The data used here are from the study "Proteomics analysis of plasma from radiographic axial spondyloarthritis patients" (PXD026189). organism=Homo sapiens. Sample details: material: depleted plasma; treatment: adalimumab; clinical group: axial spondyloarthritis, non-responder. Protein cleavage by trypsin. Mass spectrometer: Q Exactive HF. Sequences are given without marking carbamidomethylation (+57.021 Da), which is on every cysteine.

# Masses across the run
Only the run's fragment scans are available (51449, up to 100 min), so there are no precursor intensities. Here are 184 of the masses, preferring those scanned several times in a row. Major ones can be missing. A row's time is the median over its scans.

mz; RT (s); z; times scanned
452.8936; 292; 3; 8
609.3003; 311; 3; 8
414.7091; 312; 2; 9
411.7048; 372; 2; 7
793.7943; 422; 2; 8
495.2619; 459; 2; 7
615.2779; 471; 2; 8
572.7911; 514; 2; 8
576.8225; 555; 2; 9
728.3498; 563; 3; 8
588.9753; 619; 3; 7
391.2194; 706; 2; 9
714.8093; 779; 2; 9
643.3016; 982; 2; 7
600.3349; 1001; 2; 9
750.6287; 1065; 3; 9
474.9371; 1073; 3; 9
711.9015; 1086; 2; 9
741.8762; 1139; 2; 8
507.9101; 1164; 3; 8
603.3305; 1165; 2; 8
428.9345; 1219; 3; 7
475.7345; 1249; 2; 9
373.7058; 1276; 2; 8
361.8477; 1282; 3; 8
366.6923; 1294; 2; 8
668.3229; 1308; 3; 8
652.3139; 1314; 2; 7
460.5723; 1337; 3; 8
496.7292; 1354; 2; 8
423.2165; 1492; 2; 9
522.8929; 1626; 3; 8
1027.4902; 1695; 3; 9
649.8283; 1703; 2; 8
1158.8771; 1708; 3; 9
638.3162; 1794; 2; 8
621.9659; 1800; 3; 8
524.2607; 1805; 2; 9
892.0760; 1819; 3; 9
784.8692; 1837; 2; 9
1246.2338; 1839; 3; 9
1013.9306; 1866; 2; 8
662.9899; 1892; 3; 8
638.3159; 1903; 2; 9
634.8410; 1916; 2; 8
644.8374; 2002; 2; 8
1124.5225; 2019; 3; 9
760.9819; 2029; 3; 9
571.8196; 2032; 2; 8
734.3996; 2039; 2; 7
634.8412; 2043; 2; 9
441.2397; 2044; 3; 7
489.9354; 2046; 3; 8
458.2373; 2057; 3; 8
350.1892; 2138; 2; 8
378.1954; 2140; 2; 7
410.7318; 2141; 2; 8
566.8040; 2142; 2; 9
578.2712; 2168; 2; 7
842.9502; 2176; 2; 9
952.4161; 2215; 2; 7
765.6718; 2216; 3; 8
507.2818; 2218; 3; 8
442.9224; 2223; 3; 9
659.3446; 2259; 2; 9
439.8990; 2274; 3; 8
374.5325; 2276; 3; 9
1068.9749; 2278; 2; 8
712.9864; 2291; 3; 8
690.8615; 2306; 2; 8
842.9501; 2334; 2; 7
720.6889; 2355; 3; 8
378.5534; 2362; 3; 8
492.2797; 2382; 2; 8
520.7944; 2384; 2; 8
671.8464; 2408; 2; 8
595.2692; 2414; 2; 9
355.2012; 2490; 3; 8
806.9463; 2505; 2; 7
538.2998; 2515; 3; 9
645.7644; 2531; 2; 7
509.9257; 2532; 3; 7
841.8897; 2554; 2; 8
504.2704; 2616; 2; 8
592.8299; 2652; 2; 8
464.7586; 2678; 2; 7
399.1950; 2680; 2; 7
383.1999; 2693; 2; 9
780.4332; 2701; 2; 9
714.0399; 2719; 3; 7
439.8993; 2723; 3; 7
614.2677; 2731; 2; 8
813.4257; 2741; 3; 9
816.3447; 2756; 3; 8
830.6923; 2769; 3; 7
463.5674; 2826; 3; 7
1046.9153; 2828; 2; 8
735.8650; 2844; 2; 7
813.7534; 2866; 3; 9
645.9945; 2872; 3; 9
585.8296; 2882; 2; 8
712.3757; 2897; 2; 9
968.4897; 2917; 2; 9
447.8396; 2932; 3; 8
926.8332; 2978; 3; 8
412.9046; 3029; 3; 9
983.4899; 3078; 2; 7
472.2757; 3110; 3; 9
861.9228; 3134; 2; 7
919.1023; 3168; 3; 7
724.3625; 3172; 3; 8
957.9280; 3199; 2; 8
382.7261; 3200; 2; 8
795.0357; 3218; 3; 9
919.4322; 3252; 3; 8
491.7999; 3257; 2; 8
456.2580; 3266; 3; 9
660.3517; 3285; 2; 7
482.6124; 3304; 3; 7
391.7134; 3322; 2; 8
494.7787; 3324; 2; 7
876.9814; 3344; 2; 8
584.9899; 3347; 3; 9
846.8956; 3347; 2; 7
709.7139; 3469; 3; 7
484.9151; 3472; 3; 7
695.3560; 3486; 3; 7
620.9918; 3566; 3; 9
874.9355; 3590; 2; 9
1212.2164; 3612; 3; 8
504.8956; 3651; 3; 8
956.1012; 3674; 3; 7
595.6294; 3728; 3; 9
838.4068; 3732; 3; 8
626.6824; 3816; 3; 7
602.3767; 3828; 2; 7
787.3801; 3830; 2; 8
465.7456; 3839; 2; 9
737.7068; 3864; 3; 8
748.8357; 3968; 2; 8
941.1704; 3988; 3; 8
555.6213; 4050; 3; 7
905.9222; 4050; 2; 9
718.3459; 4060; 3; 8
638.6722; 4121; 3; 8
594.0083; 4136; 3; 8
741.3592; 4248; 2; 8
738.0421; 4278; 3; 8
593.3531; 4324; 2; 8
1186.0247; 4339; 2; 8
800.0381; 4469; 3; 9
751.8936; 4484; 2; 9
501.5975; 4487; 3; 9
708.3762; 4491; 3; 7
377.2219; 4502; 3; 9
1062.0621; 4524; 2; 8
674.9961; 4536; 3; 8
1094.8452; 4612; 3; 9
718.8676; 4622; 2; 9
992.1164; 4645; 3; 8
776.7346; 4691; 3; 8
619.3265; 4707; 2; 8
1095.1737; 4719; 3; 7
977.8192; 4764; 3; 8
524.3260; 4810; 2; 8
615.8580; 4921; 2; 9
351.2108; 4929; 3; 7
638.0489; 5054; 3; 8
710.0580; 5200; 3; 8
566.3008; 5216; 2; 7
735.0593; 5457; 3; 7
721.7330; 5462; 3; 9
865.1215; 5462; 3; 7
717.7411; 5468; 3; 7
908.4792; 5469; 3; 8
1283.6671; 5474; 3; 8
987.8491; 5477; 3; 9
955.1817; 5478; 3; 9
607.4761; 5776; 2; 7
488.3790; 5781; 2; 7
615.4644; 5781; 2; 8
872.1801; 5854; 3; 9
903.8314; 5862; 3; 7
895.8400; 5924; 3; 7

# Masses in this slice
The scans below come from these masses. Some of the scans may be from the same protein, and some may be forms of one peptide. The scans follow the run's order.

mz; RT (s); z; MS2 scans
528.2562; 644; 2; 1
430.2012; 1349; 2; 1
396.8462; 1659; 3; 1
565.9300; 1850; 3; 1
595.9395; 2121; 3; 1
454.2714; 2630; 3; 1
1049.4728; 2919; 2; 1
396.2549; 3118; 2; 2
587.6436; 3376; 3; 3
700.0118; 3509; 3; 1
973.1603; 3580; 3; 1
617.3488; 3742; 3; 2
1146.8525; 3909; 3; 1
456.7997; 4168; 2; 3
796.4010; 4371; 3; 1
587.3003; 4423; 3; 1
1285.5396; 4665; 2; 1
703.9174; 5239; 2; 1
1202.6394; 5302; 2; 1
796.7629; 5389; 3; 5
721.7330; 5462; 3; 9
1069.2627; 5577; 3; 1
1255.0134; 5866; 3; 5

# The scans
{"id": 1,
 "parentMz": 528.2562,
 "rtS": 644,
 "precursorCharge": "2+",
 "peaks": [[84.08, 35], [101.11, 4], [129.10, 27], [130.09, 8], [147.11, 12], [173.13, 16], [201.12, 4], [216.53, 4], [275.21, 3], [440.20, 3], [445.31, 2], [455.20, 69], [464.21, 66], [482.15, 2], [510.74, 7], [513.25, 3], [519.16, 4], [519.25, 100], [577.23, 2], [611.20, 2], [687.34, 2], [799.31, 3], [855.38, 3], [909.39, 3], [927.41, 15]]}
Ranking:
  SLNEEAVKK with a calcium ion in place of two protons (+37.947 Da) (unlocalised)	good
Protein: Alpha-2-macroglobulin (A2M, P01023)
Fragment assignments:
y1	147.11
y2	275.21
y4	445.31
y7	855.38
b2	201.12
b4	482.15
b5	611.20
b8	909.39
b8++	455.20
y1-H2O	129.10
y1-NH3	130.09
a2	173.13
precursor-H2O++	519.25
Imm-K-NH3	84.08
Imm-K	101.11

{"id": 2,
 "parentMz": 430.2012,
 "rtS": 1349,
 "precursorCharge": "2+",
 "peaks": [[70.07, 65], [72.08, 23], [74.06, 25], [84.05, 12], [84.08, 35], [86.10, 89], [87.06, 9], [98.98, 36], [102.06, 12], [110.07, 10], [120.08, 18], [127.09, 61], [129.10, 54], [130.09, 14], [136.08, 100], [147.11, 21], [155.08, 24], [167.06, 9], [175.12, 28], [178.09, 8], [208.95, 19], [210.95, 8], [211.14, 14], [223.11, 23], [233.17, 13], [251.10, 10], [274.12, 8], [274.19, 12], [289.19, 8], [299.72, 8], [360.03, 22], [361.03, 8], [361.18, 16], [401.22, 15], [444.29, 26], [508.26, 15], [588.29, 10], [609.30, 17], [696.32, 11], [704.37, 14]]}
Ranking:
  YSTFGER	good
Protein: Alpha-2-macroglobulin (A2M, P01023) (or a close relative)
Fragment assignments:
y1	175.12
y3	361.18
y4	508.26
y5	609.30
y6	696.32
b2	251.10
a2	223.11
Imm-T	74.06
Imm-E-H2O	84.05
Imm-E	102.06
Imm-F	120.08
Imm-Y	136.08

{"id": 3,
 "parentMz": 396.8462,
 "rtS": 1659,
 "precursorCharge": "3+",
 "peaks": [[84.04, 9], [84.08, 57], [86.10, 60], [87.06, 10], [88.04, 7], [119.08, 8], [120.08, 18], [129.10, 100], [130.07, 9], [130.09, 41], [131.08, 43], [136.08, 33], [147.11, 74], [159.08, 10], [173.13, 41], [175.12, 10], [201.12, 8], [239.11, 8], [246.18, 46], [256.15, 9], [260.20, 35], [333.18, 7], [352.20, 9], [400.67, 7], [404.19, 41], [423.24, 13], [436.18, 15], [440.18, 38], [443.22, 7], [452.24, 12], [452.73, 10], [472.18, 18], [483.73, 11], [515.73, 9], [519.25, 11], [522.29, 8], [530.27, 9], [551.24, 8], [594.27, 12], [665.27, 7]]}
Ranking:
  SASNM(+15.99)AIVDVK, carrying a calcium ion in place of two protons (+37.947 Da) at an undetermined site	tentative
Protein: Alpha-2-macroglobulin (A2M, P01023), if the peptide is right
Fragment assignments:
y1	147.11
y2	246.18
y9++	515.73
y10++	551.24
b2	159.08
y1-H2O	129.10
y1-NH3	130.09
y9-CH4SO++	483.73
y10-CH4SO++	519.25
a2	131.08
Imm-K-NH3	84.08
Imm-L/I	86.10
Imm-N	87.06

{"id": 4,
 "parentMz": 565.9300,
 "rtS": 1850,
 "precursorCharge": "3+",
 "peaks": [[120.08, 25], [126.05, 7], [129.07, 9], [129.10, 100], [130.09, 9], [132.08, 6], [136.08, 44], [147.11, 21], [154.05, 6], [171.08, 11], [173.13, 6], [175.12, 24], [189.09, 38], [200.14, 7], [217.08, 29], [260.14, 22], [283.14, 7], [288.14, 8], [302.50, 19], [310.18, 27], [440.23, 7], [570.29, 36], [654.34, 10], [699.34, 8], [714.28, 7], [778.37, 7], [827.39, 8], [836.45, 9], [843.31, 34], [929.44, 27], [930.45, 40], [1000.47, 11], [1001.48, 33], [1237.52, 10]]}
Ranking:
  SEIKYSCQEPYYK picked at isotope +1	firm
Protein: Mannan-binding lectin serine protease 1 (MASP1, P48740)
Fragment assignments:
y1	147.11
y2	310.18
y4	570.29
y6	827.39
y9	1237.52
b2	217.08
y1-H2O	129.10
y1-NH3	130.09
a2	189.09
Imm-Y	136.08

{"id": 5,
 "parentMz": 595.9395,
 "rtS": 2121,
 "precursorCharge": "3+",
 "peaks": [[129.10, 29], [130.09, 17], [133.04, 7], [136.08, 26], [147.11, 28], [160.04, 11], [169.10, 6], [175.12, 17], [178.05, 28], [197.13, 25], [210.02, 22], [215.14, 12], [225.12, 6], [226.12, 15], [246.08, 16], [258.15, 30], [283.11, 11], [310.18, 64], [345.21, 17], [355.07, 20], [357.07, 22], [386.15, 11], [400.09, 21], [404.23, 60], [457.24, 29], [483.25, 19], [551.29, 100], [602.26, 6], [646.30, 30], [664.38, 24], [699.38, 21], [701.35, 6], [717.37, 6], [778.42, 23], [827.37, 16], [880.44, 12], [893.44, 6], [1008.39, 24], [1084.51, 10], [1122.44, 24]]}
Ranking:
  TCRVECSDNLFTQR	firm
Protein: Mannan-binding lectin serine protease 1 (MASP1, P48740)
Fragment assignments:
y1	175.12
y3	404.23
y4	551.29
y5	664.38
y6	778.42
y7	893.44
b5	646.30
b8	1008.39
b9	1122.44
Imm-C(cam)	133.04

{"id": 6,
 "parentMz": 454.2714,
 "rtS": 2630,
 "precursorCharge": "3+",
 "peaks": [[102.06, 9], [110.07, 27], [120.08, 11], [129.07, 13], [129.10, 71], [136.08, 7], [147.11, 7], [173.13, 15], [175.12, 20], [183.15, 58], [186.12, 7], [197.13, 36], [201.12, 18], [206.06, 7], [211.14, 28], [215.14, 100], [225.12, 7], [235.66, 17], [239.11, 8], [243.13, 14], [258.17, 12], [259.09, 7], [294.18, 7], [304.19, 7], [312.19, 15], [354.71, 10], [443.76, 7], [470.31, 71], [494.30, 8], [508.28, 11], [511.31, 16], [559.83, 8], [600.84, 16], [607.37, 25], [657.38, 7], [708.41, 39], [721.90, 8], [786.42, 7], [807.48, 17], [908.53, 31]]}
Ranking:
  EIPLTVTHPVVR	firm
Protein: Alpha-2-macroglobulin (A2M, P01023)
Fragment assignments:
y1	175.12
y4	470.31
y4++	235.66
y5	607.37
y5++	304.19
y6	708.41
y6++	354.71
y7	807.48
y8	908.53
y9++	511.31
y10++	559.83
b2	243.13
b2-H2O	225.12
a1	102.06
a2	215.14
a3	312.19
internal-TV-CO	173.13
internal-IP-CO	183.15
internal-PV	197.13
internal-TV	201.12
internal-IP	211.14
internal-TH	239.11
Imm-H	110.07

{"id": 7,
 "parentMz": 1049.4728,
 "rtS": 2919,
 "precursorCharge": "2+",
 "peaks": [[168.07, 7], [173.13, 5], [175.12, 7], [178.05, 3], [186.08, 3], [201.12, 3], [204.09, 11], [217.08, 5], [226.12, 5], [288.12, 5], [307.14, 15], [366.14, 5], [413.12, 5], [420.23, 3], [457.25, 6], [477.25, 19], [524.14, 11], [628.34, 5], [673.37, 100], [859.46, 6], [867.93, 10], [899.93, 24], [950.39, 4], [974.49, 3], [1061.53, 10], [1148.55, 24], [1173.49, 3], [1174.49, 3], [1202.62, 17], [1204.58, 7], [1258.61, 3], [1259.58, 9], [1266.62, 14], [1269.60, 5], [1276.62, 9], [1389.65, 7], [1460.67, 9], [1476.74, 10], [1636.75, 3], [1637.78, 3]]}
Ranking:
  SQ(+0.98)ASSCSLQSSDSVPVGLCK	firm
Protein: Fetuin-B (FETUB, Q9UGM5)
Fragment assignments:
y2	307.14
y3	420.23
y4	477.25
y6	673.37
y8	859.46
y9	974.49
y10	1061.53
y11	1148.55
y12	1276.62
y14	1476.74
y15	1636.75
b2	217.08
b3	288.12
b9	950.39
y12-H2O	1258.61
y12-NH3	1259.58
internal-SL-CO	173.13
internal-SL	201.12

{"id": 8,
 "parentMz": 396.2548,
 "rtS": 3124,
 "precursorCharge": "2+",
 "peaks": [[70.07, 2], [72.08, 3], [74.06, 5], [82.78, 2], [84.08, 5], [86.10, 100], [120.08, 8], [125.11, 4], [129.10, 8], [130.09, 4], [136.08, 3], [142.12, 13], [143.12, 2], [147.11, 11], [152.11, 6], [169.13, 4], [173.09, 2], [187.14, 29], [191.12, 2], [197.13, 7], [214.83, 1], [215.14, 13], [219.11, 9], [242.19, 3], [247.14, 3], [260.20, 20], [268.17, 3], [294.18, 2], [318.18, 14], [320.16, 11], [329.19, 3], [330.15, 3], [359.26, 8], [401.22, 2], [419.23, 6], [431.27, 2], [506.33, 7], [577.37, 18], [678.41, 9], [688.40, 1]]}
Ranking:
  LTAFVLK	firm
Protein: Alpha-2-macroglobulin (A2M, P01023) (or a close relative)
Fragment assignments:
y1	147.11
y2	260.20
y3	359.26
y4	506.33
y5	577.37
y6	678.41
b2	215.14
y1-H2O	129.10
y1-NH3	130.09
y2-H2O	242.19
b2-H2O	197.13
b3-H2O	268.17
a2	187.14
internal-TA	173.09
internal-AF-CO	191.12
internal-AF	219.11
internal-FV	247.14
internal-AFV	318.18
internal-TAF	320.16
internal-TAFV	419.23
internal-AFVL	431.27
Imm-V	72.08
Imm-T	74.06
Imm-K-NH3	84.08
Imm-L/I	86.10
Imm-F	120.08

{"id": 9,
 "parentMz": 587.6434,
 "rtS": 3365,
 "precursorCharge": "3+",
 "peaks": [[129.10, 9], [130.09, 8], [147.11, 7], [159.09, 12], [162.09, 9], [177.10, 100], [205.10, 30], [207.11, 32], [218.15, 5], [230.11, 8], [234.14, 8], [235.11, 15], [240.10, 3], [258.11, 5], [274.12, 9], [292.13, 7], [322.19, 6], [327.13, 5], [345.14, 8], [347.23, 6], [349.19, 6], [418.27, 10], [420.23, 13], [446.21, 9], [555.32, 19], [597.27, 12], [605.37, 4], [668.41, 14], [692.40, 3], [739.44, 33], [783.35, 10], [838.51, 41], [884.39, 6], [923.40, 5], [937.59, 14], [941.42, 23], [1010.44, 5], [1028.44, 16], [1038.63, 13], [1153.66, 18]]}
Ranking:
  GFSSTQDTVVALHALSK	firm
Protein: Alpha-2-macroglobulin (A2M, P01023)
Fragment assignments:
y1	147.11
y2	234.14
y3	347.23
y4	418.27
y5	555.32
y6	668.41
y7	739.44
y8	838.51
y9	937.59
y10	1038.63
y11	1153.66
b2	205.10
b3	292.13
b9	923.40
y1-H2O	129.10
y1-NH3	130.09
b3-H2O	274.12
a2	177.10
internal-FS-CO	207.11
internal-TQ	230.11
internal-FS	235.11
internal-ALH	322.19
internal-TQD-H2O	327.13
internal-TQD	345.14

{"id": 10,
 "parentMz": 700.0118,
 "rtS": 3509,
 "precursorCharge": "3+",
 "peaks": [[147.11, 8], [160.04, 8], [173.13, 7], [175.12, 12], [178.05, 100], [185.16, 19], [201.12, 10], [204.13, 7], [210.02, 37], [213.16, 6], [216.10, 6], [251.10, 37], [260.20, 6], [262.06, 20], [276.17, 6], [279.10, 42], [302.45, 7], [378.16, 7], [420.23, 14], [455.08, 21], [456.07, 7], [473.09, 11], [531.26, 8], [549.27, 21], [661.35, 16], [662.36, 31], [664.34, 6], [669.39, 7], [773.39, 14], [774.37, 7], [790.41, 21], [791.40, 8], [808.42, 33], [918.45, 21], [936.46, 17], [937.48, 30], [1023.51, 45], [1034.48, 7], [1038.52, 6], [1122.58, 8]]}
Ranking:
  VLKDNVEM(+15.99)DTFQIECLK	firm
Protein: Mannan-binding lectin serine protease 1 (MASP1, P48740)
Fragment assignments:
y1	147.11
y2	260.20
y3	420.23
y4	549.27
y5	662.36
y6	790.41
y7	937.48
y8	1038.52
b2	213.16
b6	669.39
y4-H2O	531.26
y6-NH3	773.39
a2	185.16

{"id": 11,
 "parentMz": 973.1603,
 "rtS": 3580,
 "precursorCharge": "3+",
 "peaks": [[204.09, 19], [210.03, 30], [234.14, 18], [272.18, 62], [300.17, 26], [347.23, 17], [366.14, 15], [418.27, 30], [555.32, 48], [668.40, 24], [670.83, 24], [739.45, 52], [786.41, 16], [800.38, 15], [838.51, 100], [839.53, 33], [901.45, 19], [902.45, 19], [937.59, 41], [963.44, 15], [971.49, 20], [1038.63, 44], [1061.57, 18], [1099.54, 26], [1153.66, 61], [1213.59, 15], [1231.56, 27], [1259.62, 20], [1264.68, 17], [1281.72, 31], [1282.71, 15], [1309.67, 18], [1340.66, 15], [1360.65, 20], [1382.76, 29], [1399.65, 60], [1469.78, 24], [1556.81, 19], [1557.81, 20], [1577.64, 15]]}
Ranking:
  WITKQ(+0.98)QNAQGGFSSTQDTVVALHALSK picked at isotope +1	tentative
  WITKQQ(+0.98)NAQGGFSSTQ(+0.98)DTVVALHALSK	speculative
  WITKQ(+0.98)QNAQGGFSSTQ(+0.98)DTVVALHALSK	speculative
  WITKQQ(+0.98)NAQ(+0.98)GGFSSTQDTVVALHALSK	speculative
Protein: Alpha-2-macroglobulin (A2M, P01023), if the peptide is right
Fragment assignments for the leading candidate:
y2	234.14
y3	347.23
y4	418.27
y5	555.32
y6	668.40
y7	739.45
y8	838.51
y9	937.59
y10	1038.63
y11	1153.66
y12	1281.72
y13	1382.76
y14	1469.78
y15	1556.81
b2	300.17
b6	786.41
b8	971.49
b9	1099.54
b11	1213.59
b12	1360.65
y12-NH3	1264.68
a2	272.18
y15 iso1	1557.81

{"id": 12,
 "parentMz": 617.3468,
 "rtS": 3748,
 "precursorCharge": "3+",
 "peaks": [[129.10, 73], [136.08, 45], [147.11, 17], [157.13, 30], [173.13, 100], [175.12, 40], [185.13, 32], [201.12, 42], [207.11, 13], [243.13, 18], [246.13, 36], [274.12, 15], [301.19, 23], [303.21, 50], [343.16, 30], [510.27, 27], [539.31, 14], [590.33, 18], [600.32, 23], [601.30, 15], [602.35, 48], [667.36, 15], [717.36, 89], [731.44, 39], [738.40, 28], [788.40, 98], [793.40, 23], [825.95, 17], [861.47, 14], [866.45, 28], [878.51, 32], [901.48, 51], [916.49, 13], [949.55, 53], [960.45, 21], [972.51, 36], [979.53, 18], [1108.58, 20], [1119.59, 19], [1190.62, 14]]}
Ranking:
  ALLAYAFALAGNQDKRK	good
Protein: Alpha-2-macroglobulin (A2M, P01023)
Fragment assignments:
y1	147.11
y2	303.21
y8	916.49
b2	185.13
y1-H2O	129.10
a2	157.13
Imm-Y	136.08

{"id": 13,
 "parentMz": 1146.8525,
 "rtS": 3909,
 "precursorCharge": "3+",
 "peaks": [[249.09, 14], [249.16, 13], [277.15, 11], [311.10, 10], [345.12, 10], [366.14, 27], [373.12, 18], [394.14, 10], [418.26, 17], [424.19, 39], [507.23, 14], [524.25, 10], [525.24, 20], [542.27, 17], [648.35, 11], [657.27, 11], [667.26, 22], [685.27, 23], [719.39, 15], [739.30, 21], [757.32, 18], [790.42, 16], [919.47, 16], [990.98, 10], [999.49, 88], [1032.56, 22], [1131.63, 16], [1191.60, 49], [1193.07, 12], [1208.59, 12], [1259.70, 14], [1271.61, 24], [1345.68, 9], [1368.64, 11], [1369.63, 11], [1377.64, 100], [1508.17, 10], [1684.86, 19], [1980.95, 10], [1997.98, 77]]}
Ranking:
  IYM(+15.99)TCPDCPSSIPTDSSNHQVLEAATESLAK	firm
Protein: Fetuin-B (FETUB, Q9UGM5)
Fragment assignments:
y4	418.26
y6	648.35
y7	719.39
y8	790.42
y9	919.47
y10	1032.56
y11	1131.63
y12	1259.70
y16	1684.86
y19	1997.98
y19++	999.49
y23++	1191.60
y24++	1271.61
y26++	1377.64
y28++	1508.17
b2	277.15
b3	424.19
b4	525.24
b5	685.27
y19-NH3	1980.95
y19-NH3++	990.98
y26-H2O++	1368.64
b4-H2O	507.23
b5-H2O	667.26
a2	249.16
a5	657.27
internal-M(+15.99)T	249.09
internal-YM(+15.99)	311.10
internal-CPS	345.12
internal-CPD	373.12

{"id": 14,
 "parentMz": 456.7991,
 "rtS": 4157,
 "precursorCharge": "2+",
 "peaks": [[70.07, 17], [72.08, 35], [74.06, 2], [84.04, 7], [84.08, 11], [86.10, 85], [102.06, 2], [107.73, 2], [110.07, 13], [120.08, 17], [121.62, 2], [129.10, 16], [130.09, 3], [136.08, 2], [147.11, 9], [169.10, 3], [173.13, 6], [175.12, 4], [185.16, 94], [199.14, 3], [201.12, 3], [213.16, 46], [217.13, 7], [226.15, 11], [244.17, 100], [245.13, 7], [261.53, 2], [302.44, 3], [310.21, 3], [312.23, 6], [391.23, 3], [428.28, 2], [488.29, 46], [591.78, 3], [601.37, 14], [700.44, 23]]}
Ranking:
  LVVLPFPK	firm
Protein: Fetuin-B (FETUB, Q9UGM5)
Fragment assignments:
y1	147.11
y2	244.17
y3	391.23
y4	488.29
y5	601.37
y6	700.44
b2	213.16
b3	312.23
y1-H2O	129.10
y1-NH3	130.09
y2-H2O	226.15
a2	185.16
internal-VV	199.14
internal-PF-CO	217.13
internal-PF	245.13
internal-VLP	310.21
Imm-P	70.07
Imm-V	72.08
Imm-K-NH3	84.08
Imm-L/I	86.10
Imm-F	120.08

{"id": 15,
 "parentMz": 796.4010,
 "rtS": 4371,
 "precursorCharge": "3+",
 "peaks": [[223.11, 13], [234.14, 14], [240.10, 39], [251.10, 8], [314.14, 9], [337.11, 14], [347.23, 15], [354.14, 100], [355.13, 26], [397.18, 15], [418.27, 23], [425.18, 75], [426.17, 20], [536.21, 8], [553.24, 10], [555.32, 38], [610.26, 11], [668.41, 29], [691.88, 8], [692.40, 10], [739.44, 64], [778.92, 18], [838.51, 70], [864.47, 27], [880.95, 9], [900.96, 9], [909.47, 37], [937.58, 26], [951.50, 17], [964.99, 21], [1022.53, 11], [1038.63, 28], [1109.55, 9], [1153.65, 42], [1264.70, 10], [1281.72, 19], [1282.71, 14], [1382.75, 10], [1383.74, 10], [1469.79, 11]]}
Compared with scan 9, this peptide measures about 626.27 Da heavier. The peaks in common include that scan's y4, y5, y6, y7, y8, y9, y10 and y11.
Ranking:
  QQNAQGGFSSTQDTVVALHALSK	firm
Protein: Alpha-2-macroglobulin (A2M, P01023)
Fragment assignments:
y2	234.14
y3	347.23
y4	418.27
y5	555.32
y6	668.41
y7	739.44
y8	838.51
y9	937.58
y10	1038.63
y11	1153.65
y12	1281.72
y13	1382.75
y13++	691.88
y14	1469.79
y15++	778.92
y17++	880.95
y18++	909.47
y12-NH3	1264.70
y18-NH3++	900.96
y19-NH3++	964.99
b2-NH3	240.10
b3-NH3	354.14
b4-NH3	425.18
b5-NH3	553.24
b6-NH3	610.26
internal-QNA	314.14

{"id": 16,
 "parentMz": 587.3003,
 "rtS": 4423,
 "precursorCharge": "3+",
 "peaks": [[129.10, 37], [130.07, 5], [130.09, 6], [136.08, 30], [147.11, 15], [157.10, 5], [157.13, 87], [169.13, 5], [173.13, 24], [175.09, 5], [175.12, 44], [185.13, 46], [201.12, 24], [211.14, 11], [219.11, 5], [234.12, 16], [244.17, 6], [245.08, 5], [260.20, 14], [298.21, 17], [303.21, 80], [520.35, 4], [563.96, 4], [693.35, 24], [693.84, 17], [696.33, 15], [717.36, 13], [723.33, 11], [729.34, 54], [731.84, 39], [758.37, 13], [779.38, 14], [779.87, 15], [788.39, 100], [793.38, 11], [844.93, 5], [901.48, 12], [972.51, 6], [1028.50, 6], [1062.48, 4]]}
Ranking: none found

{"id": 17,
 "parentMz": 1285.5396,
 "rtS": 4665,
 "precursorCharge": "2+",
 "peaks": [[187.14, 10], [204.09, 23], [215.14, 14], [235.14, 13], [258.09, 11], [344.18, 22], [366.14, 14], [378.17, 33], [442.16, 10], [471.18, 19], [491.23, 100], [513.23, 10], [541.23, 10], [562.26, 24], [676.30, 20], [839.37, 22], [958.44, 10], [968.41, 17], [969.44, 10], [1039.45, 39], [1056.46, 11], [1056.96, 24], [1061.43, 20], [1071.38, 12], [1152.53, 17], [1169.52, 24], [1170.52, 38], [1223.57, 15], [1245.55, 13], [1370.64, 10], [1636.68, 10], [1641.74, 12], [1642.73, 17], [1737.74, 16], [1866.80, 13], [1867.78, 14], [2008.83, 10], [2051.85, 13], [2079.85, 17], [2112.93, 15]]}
Ranking: not identified

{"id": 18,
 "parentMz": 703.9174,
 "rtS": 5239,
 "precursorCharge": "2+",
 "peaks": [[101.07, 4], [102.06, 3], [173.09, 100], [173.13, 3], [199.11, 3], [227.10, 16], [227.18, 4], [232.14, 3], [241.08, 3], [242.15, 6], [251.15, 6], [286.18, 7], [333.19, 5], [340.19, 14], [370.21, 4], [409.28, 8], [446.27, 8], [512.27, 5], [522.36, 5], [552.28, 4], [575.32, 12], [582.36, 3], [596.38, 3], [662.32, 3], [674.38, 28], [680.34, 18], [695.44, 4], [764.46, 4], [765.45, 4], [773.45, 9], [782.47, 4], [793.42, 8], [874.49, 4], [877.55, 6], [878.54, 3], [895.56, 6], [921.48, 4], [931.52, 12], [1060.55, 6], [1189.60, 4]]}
Ranking:
  LLLQQVSLPELPG	firm
Protein: Alpha-2-macroglobulin (A2M, P01023)
Fragment assignments:
y2	173.09
y3	286.18
y5	512.27
b2	227.18
b5	596.38
b6	695.44
b7	782.47
b8	895.56
b7-H2O	764.46
b7-NH3	765.45
b8-H2O	877.55
b8-NH3	878.54
internal-PE-CO	199.11
internal-PE	227.10
internal-LQ	242.15
internal-LPE	340.19
internal-LQQ	370.21
Imm-Q	101.07
Imm-E	102.06

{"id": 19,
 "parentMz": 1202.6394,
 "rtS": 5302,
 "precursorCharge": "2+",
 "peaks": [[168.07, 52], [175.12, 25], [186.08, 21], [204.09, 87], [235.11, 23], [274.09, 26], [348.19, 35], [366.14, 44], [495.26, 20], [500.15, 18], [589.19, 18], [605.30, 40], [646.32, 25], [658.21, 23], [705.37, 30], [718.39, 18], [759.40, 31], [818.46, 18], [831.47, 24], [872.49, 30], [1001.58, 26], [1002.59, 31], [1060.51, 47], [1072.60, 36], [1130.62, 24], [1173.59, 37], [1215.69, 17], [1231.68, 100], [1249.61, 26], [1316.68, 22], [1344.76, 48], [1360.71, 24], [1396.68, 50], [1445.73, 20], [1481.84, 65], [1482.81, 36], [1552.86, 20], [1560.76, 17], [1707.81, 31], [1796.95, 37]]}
Ranking:
  AYIFIDEAHITQALIW(+15.99)LSQR	fair
Protein: Alpha-2-macroglobulin (A2M, P01023), if the peptide is right
Fragment assignments:
y1	175.12
y5	705.37
y6	818.46
y8	1002.59
y9	1130.62
y10	1231.68
y11	1344.76
y12	1481.84
y13	1552.86
y15	1796.95
b2	235.11
b3	348.19
b4	495.26
b9	1060.51
b10	1173.59

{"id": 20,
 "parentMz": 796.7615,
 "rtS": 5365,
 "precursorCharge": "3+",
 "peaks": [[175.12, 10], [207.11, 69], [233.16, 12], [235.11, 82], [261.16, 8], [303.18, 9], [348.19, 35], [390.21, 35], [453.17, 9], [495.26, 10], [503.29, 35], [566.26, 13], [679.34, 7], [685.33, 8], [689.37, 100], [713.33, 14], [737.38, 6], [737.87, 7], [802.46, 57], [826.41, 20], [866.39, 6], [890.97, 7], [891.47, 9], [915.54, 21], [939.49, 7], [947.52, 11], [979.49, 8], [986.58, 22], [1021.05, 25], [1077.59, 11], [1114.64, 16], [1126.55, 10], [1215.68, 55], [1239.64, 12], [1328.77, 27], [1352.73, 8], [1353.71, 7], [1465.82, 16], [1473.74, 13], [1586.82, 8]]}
Ranking:
  AYIFIDEAHITQALIWLSQR	firm
Protein: Alpha-2-macroglobulin (A2M, P01023)
Fragment assignments:
y1	175.12
y2	303.18
y3	390.21
y4	503.29
y5	689.37
y6	802.46
y7	915.54
y8	986.58
y9	1114.64
y10	1215.68
y11	1328.77
y12	1465.82
y15++	890.97
y16++	947.52
y17++	1021.05
y18++	1077.59
b2	235.11
b3	348.19
b4	495.26
b13	1473.74
b13++	737.38
b14	1586.82
a2	207.11
internal-IF-CO	233.16
internal-IF	261.16
internal-DEAH	453.17
b13++ iso1	737.87
y15++ iso1	891.47

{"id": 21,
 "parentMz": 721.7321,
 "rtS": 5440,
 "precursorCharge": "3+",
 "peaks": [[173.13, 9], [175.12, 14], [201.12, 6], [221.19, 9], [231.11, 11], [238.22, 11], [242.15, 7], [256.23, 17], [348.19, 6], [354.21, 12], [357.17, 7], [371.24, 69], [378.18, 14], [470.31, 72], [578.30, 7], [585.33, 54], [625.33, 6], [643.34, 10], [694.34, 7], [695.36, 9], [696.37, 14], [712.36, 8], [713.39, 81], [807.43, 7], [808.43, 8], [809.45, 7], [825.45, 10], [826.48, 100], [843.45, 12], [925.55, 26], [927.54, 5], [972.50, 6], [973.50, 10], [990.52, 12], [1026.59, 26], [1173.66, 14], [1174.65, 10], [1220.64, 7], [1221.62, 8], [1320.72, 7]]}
Ranking:
  VSNQTLSLFFTVLQDVPVR	firm
Protein: Alpha-2-macroglobulin (A2M, P01023)
Fragment assignments:
y1	175.12
y3	371.24
y4	470.31
y5	585.33
y6	713.39
y7	826.48
y8	925.55
y9	1026.59
y10	1173.66
y11	1320.72
b6	643.34
b8	843.45
b9	990.52
y3-NH3	354.21
y6-NH3	696.37
y6-H2O++	348.19
y7-NH3	809.45
b6-H2O	625.33
b7-H2O	712.36
b8-H2O	825.45
b9-NH3	973.50
b11-NH3	1221.62
internal-LS-CO	173.13
internal-LS	201.12
internal-LQ	242.15

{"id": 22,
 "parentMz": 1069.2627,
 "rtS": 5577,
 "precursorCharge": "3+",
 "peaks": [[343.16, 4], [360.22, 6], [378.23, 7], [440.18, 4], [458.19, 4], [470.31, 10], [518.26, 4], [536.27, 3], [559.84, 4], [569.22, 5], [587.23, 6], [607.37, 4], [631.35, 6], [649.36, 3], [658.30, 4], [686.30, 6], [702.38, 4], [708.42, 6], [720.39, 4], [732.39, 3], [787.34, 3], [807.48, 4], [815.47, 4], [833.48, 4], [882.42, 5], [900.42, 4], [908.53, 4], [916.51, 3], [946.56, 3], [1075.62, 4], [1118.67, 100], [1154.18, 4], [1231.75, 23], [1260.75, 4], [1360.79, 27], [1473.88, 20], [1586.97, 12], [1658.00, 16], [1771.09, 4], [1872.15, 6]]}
Relative to scan 6, this peptide measures about 1844.97 Da heavier. The peaks in common include scan 6's y4, y5, y6, y7, y8 and y10++.
Ranking:
  GGVEDEVTLSAYITIALLEIPLTVTHPVVR	firm
Protein: Alpha-2-macroglobulin (A2M, P01023)
Fragment assignments:
y4	470.31
y5	607.37
y6	708.42
y7	807.48
y8	908.53
y10	1118.67
y10++	559.84
y11	1231.75
y12	1360.79
y13	1473.88
y14	1586.97
y15	1658.00
y16	1771.09
y17	1872.15
y23++	1260.75
b4	343.16
b5	458.19
b6	587.23
b7	686.30
b8	787.34
b5-H2O	440.18
b6-H2O	569.22
b9-H2O	882.42
a7	658.30

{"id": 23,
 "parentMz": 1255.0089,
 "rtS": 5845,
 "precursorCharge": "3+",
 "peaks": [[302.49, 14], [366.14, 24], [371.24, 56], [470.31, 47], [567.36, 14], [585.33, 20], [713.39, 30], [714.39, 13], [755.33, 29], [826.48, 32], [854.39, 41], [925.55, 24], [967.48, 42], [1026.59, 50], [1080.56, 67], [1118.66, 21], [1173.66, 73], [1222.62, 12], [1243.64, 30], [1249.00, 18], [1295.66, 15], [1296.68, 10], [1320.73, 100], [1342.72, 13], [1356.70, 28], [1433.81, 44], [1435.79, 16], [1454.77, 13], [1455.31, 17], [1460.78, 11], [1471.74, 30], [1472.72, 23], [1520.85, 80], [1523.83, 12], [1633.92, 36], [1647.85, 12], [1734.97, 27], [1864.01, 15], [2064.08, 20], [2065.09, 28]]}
Relative to scan 21, the neutral mass is about 1599.83 Da heavier. Shared peaks include that scan's y4, y5, y6, y7, y8, y9, y10 and y11.
Ranking:
  TEVSSNHVLIYLDKVSNQ(+0.98)TLSLFFTVLQDVPVR	tentative
  TEVSSNHVLIYLDKVSN(+0.98)QTLSLFFTVLQDVPVR	speculative
  TEVSSNHVLIYLDKVSNQTLSLFFTVLQDVPVR picked at isotope +1	speculative
Protein: Alpha-2-macroglobulin (A2M, P01023)
Fragment assignments for the leading candidate:
y3	371.24
y4	470.31
y5	585.33
y6	713.39
y7	826.48
y8	925.55
y9	1026.59
y10	1173.66
y11	1320.73
y12	1433.81
y13	1520.85
y14	1633.92
y15	1734.97
y16	1864.01
y18	2065.09
y25++	1455.31
b7	755.33
b8	854.39
b9	967.48
b10	1080.56
b11	1243.64
b12	1356.70
b13	1471.74
b23++	1295.66
b26-NH3++	1460.78
precursor-H2O+++	1249.00

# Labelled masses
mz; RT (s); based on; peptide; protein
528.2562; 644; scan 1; SLNEEAVKK + a calcium ion in place of two protons (+37.947 Da) (site open); A2M
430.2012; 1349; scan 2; YSTFGER; A2M (or a close relative)
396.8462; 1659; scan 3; SASNM(+15.99)AIVDVK and a calcium ion in place of two protons (+37.947 Da), position not fixed by the fragments (only a guess); A2M, if the peptide is right
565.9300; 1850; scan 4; SEIKYSCQEPYYK picked at isotope +1; MASP1
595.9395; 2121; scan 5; TCRVECSDNLFTQR; MASP1
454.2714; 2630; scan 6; EIPLTVTHPVVR; A2M
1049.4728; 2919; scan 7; SQ(+0.98)ASSCSLQSSDSVPVGLCK; FETUB
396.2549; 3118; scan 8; LTAFVLK; A2M (or a close relative)
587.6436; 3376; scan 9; GFSSTQDTVVALHALSK; A2M
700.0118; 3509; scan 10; VLKDNVEM(+15.99)DTFQIECLK; MASP1
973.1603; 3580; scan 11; WITKQ(+0.98)QNAQGGFSSTQDTVVALHALSK picked at isotope +1 (only a guess); A2M, if the peptide is right
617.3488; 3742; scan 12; ALLAYAFALAGNQDKRK; A2M
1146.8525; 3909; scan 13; IYM(+15.99)TCPDCPSSIPTDSSNHQVLEAATESLAK; FETUB
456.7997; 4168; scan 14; LVVLPFPK; FETUB
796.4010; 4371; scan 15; QQNAQGGFSSTQDTVVALHALSK; A2M
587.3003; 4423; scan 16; unknown; -
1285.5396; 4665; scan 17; unknown; -
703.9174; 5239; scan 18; LLLQQVSLPELPG; A2M
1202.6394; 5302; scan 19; AYIFIDEAHITQALIW(+15.99)LSQR (uncertain); A2M, if the peptide is right
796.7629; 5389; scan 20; AYIFIDEAHITQALIWLSQR; A2M
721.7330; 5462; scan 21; VSNQTLSLFFTVLQDVPVR; A2M
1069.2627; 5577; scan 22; GGVEDEVTLSAYITIALLEIPLTVTHPVVR; A2M
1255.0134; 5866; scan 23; TEVSSNHVLIYLDKVSNQ(+0.98)TLSLFFTVLQDVPVR (modification uncertain); A2M

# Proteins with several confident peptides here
- Scans 1, 2, 6, 8, 9, 12, 15, 18, 20, 21, 22 and 23: 12 peptides of Alpha-2-macroglobulin (A2M, P01023). These scans cover residues 1025-1031, 1041-1047, 1054-1073, 1093-1122, 1148-1164, 1169-1177, 1241-1263, 1298-1310 and 1408-1440 of its 1474 residues. 2 of the peptides could also come from a close relative. Scans 3, 11 and 19 may belong here too.
- Scans 4, 5 and 10: 3 peptides of Mannan-binding lectin serine protease 1 (MASP1, P48740). These scans cover residues 180-193, 335-351 and 391-403 of its 699 residues.
- Scans 7, 13 and 14: 3 peptides of Fetuin-B (FETUB, Q9UGM5). These scans cover residues 147-177, 219-238 and 353-360 of its 382 residues.